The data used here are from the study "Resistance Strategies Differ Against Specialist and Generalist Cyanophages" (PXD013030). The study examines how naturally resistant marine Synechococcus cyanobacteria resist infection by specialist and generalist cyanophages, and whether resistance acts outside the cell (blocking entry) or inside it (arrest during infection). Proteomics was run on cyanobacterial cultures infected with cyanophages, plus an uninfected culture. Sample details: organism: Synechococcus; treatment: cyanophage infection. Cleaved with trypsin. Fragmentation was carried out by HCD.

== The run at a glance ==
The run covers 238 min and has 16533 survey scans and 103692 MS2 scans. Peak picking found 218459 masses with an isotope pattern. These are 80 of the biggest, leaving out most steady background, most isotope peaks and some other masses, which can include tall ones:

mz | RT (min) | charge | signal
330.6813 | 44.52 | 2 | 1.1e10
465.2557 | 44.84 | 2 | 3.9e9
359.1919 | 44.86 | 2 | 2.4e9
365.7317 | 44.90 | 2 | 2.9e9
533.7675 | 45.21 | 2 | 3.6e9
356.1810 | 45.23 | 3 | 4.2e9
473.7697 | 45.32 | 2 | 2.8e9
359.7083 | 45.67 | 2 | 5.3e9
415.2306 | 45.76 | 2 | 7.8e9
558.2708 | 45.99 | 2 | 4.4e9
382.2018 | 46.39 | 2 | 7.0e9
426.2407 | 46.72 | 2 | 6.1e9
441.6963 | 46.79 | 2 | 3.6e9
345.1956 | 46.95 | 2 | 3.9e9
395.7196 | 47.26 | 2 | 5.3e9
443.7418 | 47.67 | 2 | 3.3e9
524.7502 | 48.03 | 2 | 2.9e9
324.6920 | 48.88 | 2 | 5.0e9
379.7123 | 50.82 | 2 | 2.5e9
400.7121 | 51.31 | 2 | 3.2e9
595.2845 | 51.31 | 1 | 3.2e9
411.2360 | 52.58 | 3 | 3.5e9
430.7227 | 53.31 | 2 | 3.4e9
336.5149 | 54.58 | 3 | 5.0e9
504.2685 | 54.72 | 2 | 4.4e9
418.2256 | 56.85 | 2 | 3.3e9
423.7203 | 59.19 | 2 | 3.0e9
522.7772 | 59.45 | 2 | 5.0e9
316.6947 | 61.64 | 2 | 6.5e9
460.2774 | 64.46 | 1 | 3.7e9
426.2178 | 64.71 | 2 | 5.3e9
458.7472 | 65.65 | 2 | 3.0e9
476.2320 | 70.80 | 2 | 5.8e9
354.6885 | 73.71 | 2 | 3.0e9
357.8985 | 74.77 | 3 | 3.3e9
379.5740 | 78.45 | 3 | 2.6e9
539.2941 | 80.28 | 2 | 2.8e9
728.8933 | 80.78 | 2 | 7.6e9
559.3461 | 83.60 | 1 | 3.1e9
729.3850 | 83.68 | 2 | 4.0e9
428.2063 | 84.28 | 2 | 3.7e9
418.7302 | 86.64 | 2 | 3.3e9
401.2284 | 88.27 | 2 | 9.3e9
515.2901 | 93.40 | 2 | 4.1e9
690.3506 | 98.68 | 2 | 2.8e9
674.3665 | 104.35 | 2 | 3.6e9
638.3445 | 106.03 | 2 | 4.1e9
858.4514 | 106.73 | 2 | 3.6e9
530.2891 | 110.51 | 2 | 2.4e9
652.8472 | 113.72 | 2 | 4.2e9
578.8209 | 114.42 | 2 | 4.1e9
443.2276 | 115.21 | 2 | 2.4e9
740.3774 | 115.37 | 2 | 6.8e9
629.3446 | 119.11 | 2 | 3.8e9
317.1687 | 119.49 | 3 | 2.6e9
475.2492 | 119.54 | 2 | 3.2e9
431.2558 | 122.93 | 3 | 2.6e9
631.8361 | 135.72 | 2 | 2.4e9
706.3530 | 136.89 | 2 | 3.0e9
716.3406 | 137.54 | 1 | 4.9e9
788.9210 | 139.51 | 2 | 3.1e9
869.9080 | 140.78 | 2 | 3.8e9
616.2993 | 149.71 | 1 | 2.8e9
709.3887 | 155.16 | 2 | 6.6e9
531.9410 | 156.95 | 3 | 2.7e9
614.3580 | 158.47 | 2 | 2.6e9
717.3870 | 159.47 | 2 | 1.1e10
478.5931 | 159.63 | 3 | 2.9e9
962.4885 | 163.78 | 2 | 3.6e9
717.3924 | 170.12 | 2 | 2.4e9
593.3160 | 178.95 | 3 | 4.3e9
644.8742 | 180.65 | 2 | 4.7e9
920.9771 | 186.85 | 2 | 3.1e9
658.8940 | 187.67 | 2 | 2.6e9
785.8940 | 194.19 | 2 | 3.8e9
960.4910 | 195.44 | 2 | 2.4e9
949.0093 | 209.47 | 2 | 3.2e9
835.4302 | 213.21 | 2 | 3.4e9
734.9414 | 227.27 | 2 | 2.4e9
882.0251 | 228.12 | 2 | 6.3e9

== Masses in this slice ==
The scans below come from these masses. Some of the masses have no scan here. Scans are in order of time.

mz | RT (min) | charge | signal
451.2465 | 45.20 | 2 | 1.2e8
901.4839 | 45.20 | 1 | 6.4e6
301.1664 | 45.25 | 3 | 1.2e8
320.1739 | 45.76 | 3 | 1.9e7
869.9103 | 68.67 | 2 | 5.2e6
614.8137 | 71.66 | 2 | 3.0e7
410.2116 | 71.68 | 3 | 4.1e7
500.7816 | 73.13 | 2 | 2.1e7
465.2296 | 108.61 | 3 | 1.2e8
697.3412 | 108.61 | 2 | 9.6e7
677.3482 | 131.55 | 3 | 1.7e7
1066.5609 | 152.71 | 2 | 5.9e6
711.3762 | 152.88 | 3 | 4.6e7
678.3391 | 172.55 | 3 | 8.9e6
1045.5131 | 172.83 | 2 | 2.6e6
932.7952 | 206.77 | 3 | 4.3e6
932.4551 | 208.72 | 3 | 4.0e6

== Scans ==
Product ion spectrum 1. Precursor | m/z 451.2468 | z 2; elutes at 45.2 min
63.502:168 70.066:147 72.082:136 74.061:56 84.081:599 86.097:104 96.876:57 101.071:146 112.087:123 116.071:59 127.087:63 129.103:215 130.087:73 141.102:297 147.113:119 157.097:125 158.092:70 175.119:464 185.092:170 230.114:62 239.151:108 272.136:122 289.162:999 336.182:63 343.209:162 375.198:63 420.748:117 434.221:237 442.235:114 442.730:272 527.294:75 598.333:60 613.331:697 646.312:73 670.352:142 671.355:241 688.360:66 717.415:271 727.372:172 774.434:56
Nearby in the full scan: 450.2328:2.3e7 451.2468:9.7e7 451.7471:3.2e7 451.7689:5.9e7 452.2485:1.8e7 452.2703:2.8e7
Annotated peaks:
mz,ion
175.119,y(1)+
289.162,y(2)+
646.312,y(5)+
613.331,b(5)+
727.372,b(6)+
158.092,y(1)-NH3+
272.136,y(2)-NH3+
239.151,b(2)-NH3+
442.730,prec-NH3++
72.082,imm. V
86.097,imm. L/I
112.087,imm. R-NH3
Best candidate: VREIDNR - 0.98

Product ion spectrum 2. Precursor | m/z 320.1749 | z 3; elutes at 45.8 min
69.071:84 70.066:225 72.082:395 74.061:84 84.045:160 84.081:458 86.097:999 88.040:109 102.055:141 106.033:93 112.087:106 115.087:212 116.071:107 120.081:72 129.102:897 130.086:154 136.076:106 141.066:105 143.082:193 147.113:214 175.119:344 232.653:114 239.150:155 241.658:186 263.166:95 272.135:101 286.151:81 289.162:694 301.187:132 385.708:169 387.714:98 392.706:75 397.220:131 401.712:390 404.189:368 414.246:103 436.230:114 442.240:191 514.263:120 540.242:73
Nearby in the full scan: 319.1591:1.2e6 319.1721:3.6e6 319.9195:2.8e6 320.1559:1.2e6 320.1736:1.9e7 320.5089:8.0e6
Annotated peaks:
mz,ion
175.119,y(1)+
289.162,y(2)+
404.189,y(3)+
401.712,y(6)++
442.240,b(3)+
272.135,y(2)-NH3+
129.102,a(1)+
414.246,a(3)+
286.151,int(RE)
514.263,int(REID)
72.082,imm. V
84.045,imm. E-H2O
86.097,imm. L/I
88.040,imm. D
102.055,imm. E
112.087,imm. R-NH3
Best candidate: (+57.02)-VREIDNR - 0.75; VRE(+57.02)IDNR - 0.10

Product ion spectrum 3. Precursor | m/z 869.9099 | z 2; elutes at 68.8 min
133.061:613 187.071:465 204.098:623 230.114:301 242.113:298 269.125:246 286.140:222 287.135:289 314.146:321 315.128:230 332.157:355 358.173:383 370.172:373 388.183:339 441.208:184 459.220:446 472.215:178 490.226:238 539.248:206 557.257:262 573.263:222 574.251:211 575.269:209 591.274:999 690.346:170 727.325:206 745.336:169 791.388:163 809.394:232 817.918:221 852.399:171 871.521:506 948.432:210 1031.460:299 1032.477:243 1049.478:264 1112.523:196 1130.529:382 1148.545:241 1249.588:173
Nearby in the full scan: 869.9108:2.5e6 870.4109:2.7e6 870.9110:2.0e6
Annotated peaks:
mz,ion
133.061,y(1)+
204.098,y(2)+
332.157,y(3)+
490.226,y(5)+
591.274,y(6)+
690.346,y(7)+
791.388,y(8)+
286.140,b(3)+
575.269,b(6)+
948.432,b(10)+
1049.478,b(11)+
1148.545,b(12)+
1249.588,b(13)+
187.071,y(2)-NH3+
314.146,y(3)-H2O+
315.128,y(3)-NH3+
472.215,y(5)-H2O+
573.263,y(6)-H2O+
574.251,y(6)-NH3+
557.257,b(6)-H2O+
745.336,b(8)-H2O+
1031.460,b(11)-H2O+
1130.529,b(12)-H2O+
230.114,int(QT)
269.125,int(TGQ-H2O)
287.135,int(TGQ)
358.173,int(GTQA)
388.183,int(TGQT)
Best candidate: VGESTTSTGQTVTGTQAN - 0.99

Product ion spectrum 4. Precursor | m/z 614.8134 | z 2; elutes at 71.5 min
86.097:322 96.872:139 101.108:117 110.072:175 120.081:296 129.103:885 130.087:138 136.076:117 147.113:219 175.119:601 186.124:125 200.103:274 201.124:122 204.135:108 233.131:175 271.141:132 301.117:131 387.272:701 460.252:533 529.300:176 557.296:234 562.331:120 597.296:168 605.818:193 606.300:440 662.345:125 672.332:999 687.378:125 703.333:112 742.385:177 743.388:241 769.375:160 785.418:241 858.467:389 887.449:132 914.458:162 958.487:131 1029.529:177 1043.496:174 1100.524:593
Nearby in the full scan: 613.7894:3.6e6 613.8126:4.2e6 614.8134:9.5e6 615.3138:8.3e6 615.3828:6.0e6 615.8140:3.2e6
Annotated peaks:
mz,ion
175.119,y(1)+
460.252,y(4)+
672.332,y(6)+
785.418,y(7)+
914.458,y(8)+
1043.496,y(9)+
1100.524,y(10)+
186.124,b(2)+
557.296,b(5)+
769.375,b(7)+
101.108,a(1)+
529.300,a(5)+
606.300,prec-NH3++
86.097,imm. L/I
Best candidate: KGEELPDGVER - 0.99

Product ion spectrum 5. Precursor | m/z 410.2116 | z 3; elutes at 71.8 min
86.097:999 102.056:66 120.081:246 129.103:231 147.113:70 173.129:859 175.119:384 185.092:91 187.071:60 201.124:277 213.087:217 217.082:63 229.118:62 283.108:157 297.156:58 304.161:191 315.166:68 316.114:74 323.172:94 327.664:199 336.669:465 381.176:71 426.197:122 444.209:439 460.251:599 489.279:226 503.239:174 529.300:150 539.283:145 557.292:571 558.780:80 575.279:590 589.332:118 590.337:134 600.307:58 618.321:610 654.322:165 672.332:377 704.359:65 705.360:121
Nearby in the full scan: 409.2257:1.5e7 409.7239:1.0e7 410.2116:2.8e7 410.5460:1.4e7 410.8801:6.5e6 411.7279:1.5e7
The same neutral mass as scan 4, at another charge and at about the same time. Recurring here: that scan's b(5)+, y(1)+, y(4)+ and y(6)+.
Annotated peaks:
mz,ion
175.119,y(1)+
304.161,y(2)+
460.251,y(4)+
575.279,y(5)+
672.332,y(6)+
336.669,y(6)++
315.166,b(3)+
444.209,b(4)+
557.292,b(5)+
654.322,y(6)-H2O+
327.664,y(6)-H2O++
297.156,b(3)-H2O+
426.197,b(4)-H2O+
539.283,b(5)-H2O+
529.300,a(5)+
185.092,int(PD-CO)
187.071,int(GE)
201.124,int(VE-CO)
213.087,int(PD)
229.118,int(VE)
316.114,int(GEE)
86.097,imm. L/I
102.056,imm. E
Best candidate: KGEELPDGVER - 0.99

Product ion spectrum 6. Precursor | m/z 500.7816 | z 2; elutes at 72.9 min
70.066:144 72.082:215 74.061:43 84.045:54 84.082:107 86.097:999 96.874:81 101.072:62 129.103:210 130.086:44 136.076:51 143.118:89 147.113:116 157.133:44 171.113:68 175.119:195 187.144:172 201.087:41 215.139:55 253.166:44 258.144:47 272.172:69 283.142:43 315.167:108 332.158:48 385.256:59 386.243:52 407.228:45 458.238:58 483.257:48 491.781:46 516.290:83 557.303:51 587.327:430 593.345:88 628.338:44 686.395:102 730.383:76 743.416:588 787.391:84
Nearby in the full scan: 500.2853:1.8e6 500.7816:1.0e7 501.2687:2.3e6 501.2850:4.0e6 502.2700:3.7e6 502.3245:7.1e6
Annotated peaks:
mz,ion
175.119,y(1)+
516.290,y(4)+
587.327,y(5)+
686.395,y(6)+
743.416,y(7)+
258.144,b(3)+
315.167,b(4)+
143.118,int(GI-CO)
171.113,int(GI)
72.082,imm. V
84.045,imm. Q-NH3
86.097,imm. L/I
101.072,imm. Q
Best candidate: SGIGVAQNVR - 0.99

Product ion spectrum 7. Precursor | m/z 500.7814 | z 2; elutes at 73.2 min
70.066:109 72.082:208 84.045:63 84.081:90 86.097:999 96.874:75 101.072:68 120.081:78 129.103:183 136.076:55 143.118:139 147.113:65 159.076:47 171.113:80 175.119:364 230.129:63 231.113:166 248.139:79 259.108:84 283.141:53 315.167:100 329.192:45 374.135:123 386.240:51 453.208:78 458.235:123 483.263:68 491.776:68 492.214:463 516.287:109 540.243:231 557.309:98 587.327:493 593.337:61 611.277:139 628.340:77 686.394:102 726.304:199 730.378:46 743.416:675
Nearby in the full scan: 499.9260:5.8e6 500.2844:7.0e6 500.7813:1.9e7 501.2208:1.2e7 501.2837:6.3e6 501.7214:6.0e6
Same precursor as scan 6 and at about the same time. Recurring here: scan 6's b(4)+, y(1)+, y(4)+, y(5)+, y(6)+ and y(7)+.
Annotated peaks:
mz,ion
175.119,y(1)+
516.287,y(4)+
587.327,y(5)+
686.394,y(6)+
743.416,y(7)+
315.167,b(4)+
491.776,prec-H2O++
143.118,int(GI-CO)
171.113,int(GI)
72.082,imm. V
84.045,imm. Q-NH3
86.097,imm. L/I
101.072,imm. Q
Best candidate: SGIGVAQNVR - 0.99
Probable second peptide in the scan: QFDASYDR/2 at m/z 501.22, with y(3)+ 453.208, y(4)+ 540.243, y(5)+ 611.277, y(6)+ 726.304

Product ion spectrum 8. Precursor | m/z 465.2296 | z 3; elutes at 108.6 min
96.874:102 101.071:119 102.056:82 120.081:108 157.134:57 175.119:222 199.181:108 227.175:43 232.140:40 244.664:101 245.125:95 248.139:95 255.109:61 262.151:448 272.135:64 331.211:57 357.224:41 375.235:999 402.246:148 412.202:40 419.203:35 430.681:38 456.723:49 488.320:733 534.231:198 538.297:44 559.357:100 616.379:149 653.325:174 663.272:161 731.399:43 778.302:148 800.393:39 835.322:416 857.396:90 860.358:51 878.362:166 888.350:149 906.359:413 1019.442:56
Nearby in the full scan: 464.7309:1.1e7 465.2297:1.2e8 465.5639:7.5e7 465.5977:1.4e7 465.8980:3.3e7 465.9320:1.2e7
Annotated peaks:
mz,ion
175.119,y(1)+
262.151,y(2)+
375.235,y(3)+
488.320,y(4)+
244.664,y(4)++
559.357,y(5)+
616.379,y(6)+
731.399,y(7)+
272.135,b(2)+
419.203,b(3)+
534.231,b(4)+
663.272,b(5)+
778.302,b(6)+
835.322,b(7)+
906.359,b(8)+
1019.442,b(9)+
245.125,y(2)-NH3+
357.224,y(3)-H2O+
255.109,b(2)-NH3+
888.350,b(8)-H2O+
878.362,a(8)+
199.181,int(LI-CO)
227.175,int(LI)
102.056,imm. E
120.081,imm. F
Best candidate: DRFDEDGALISR - 0.99

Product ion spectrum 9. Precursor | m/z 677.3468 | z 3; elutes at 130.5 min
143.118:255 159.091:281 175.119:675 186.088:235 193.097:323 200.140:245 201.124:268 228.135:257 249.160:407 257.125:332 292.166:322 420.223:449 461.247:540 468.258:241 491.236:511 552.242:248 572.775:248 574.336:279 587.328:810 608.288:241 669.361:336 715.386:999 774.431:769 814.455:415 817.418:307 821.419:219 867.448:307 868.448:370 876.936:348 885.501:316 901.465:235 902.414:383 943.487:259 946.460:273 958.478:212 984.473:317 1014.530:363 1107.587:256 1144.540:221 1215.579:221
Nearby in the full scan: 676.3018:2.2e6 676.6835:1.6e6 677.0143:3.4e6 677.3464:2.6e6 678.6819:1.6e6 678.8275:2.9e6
Annotated peaks:
mz,ion
175.119,y(1)+
1107.587,y(9)+
876.936,y(15)++
958.478,y(16)++
249.160,a(2)+
159.091,imm. W
Best candidate: IYGTAWETPEQLAEHKR picked at isotope +1 - 0.60

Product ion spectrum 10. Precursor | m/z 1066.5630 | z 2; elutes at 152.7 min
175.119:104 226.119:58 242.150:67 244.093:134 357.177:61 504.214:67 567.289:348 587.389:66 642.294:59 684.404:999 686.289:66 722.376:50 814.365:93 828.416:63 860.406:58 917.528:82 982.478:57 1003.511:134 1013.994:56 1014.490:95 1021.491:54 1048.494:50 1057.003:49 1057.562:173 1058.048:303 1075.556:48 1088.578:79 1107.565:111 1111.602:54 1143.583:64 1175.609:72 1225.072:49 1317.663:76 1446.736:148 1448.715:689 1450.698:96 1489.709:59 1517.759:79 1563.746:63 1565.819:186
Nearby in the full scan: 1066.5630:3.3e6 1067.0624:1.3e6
Annotated peaks:
mz,ion
175.119,y(1)+
567.289,y(5)+
1448.715,y(14)+
1563.746,y(15)+
684.404,b(6)+
1565.819,b(15)+
1057.562,prec-H2O++
1058.048,prec-NH3++
242.150,int(QL)
357.177,int(QLD)
Best candidate: RLLVSN(+0.98)GLNSPGQLDSASFR - 0.60

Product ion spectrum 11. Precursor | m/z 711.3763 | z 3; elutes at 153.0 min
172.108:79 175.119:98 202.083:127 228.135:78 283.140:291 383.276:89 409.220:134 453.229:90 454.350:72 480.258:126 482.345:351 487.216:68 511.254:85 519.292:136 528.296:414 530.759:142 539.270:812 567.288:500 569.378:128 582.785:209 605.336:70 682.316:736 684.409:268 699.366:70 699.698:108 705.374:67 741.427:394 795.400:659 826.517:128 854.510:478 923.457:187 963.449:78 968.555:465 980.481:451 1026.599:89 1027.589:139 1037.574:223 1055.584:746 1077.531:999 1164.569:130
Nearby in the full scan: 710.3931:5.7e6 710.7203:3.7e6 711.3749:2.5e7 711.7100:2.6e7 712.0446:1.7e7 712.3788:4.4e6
Annotated peaks:
mz,ion
175.119,y(1)+
409.220,y(3)+
480.258,y(4)+
567.288,y(5)+
682.316,y(6)+
795.400,y(7)+
923.457,y(8)+
980.481,y(9)+
1077.531,y(10)+
539.270,y(10)++
1164.569,y(11)+
582.785,y(11)++
383.276,b(3)+
482.345,b(4)+
569.378,b(5)+
684.409,b(6)+
741.427,b(7)+
854.510,b(8)+
968.555,b(9)+
1055.584,b(10)+
528.296,b(10)++
605.336,b(12)++
453.229,y(8)-H2O++
963.449,y(9)-NH3+
530.759,y(10)-NH3++
1037.574,b(10)-H2O+
519.292,b(10)-H2O++
454.350,a(4)+
826.517,a(8)+
1027.589,a(10)+
705.374,prec-H2O+++
202.083,int(NS)
228.135,int(LN)
283.140,int(PGQ)
511.254,int(PGQLD)
Best candidate: RLLVSN(+0.98)GLNSPGQLDSASFR - 0.99

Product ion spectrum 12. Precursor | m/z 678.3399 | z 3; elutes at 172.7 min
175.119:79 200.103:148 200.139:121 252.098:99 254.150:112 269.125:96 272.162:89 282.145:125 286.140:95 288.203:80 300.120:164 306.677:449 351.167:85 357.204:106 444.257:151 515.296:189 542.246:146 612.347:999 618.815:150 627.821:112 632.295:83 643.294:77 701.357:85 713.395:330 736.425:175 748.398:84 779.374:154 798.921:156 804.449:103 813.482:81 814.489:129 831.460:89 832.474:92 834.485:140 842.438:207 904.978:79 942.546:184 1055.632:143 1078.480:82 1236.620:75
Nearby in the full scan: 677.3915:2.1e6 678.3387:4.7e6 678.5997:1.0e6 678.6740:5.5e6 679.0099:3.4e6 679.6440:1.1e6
Annotated peaks:
mz,ion
175.119,y(1)+
444.257,y(4)+
515.296,y(5)+
612.347,y(6)+
306.677,y(6)++
713.395,y(7)+
357.204,y(7)++
842.438,y(8)+
627.821,y(12)++
701.357,y(13)++
200.103,b(2)+
779.374,b(7)+
1078.480,b(10)+
1236.620,y(12)-H2O+
618.815,y(12)-H2O++
286.140,int(GEV)
300.120,int(PSD)
542.246,int(PSDLE)
643.294,int(PSDLET)
Best candidate: AQGEVFFPSDLETPAATPR - 0.99

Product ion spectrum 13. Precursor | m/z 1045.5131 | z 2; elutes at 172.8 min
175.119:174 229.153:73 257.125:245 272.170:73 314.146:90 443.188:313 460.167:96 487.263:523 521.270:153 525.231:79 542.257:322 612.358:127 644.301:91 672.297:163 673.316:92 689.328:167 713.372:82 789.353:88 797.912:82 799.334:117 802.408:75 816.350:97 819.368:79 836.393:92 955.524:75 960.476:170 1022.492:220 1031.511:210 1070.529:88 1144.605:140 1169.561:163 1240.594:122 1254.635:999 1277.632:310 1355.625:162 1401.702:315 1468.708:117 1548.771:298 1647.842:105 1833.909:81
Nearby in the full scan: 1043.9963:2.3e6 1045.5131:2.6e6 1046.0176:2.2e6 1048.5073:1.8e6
Compared with scan 12, this peptide measures about 57.01 Da heavier. Shared peaks include that scan's y(1)+. Shifted by that mass: scan 12's b(2)+ to 257.125, b(7)+ to 836.393.
Annotated peaks:
mz,ion
175.119,y(1)+
272.170,y(2)+
955.524,y(9)+
1254.635,y(12)+
1401.702,y(13)+
1548.771,y(14)+
1647.842,y(15)+
1833.909,y(17)+
257.125,b(2)+
314.146,b(3)+
443.188,b(4)+
542.257,b(5)+
689.328,b(6)+
836.393,b(7)+
525.231,b(5)-NH3+
672.297,b(6)-NH3+
819.368,b(7)-NH3+
Best candidate: (+57.02)-AQGEVFFPSDLETPAATPR - 0.50

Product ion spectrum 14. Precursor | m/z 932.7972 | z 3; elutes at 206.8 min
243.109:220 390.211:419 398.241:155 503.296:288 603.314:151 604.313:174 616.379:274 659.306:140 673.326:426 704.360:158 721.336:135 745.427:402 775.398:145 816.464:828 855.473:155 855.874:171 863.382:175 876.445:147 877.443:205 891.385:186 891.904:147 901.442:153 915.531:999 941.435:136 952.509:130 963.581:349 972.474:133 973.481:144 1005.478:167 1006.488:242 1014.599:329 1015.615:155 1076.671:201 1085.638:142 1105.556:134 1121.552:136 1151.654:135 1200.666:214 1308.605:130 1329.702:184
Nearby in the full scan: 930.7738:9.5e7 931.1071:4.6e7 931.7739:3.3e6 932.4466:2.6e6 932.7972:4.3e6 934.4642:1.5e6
Annotated peaks:
mz,ion
390.211,y(3)+
503.296,y(4)+
616.379,y(5)+
745.427,y(6)+
816.464,y(7)+
915.531,y(8)+
1014.599,y(9)+
1085.638,y(10)+
1200.666,y(11)+
1329.702,y(12)+
1308.605,b(11)+
855.874,b(15)++
Best candidate: LDIKN(+0.98)STEYDQSAEDAVVAELISQR picked at isotope +1 - 0.65; LDIKNSTEYDQ(+0.98)SAEDAVVAELISQR picked at isotope +1 - 0.25

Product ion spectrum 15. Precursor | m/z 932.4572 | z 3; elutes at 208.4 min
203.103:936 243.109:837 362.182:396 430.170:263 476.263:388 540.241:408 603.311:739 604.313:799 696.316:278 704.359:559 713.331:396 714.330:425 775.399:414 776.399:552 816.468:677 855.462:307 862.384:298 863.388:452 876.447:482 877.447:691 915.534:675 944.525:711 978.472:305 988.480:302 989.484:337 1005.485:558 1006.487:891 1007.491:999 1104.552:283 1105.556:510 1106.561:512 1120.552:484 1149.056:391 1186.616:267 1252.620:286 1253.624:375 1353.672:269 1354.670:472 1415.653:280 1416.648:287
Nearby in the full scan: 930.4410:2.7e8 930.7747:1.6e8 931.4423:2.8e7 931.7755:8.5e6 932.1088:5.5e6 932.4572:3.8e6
Annotated peaks:
mz,ion
816.468,y(7)+
915.534,y(8)+
Best candidate: LDIKN(+0.98)STEYDQSAEDAVVAELISQR - 0.40; LDIKNSTEYDQ(+0.98)SAEDAVVAELISQR - 0.15

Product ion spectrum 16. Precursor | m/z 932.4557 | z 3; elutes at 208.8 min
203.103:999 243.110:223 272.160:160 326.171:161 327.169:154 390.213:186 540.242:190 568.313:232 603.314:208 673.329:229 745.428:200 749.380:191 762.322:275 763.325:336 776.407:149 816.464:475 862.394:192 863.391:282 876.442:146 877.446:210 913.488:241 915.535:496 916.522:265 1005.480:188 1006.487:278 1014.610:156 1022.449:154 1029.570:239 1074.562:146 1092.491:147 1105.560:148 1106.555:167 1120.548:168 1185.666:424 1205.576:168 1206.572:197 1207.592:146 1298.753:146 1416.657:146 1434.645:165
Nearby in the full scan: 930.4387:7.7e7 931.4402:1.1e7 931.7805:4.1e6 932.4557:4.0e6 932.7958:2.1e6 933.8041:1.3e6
Annotated peaks:
mz,ion
390.213,y(3)+
745.428,y(6)+
816.464,y(7)+
915.535,y(8)+
1014.610,y(9)+
Best candidate: LDIKN(+0.98)STEYDQSAEDAVVAELISQR - 0.35; LDIKNSTEYDQ(+0.98)SAEDAVVAELISQR - 0.05

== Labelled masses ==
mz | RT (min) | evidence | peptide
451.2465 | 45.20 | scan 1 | VREIDNR
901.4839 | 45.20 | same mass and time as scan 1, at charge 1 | VREIDNR
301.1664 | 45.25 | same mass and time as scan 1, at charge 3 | VREIDNR
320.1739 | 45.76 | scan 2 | (+57.02)-VREIDNR (site uncertain)
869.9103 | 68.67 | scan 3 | VGESTTSTGQTVTGTQAN
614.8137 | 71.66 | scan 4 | KGEELPDGVER
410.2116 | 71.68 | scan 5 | KGEELPDGVER
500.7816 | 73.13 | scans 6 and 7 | SGIGVAQNVR
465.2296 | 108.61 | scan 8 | DRFDEDGALISR
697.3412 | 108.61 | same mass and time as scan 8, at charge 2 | DRFDEDGALISR
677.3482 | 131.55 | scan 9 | IYGTAWETPEQLAEHKR picked at isotope +1 (uncertain)
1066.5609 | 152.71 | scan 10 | RLLVSN(+0.98)GLNSPGQLDSASFR (uncertain)
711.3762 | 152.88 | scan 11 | RLLVSN(+0.98)GLNSPGQLDSASFR
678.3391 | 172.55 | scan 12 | AQGEVFFPSDLETPAATPR
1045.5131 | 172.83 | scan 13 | (+57.02)-AQGEVFFPSDLETPAATPR (uncertain)
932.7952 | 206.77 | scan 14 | LDIKN(+0.98)STEYDQSAEDAVVAELISQR picked at isotope +1 (uncertain)
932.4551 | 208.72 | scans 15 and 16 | LDIKN(+0.98)STEYDQSAEDAVVAELISQR (only a guess)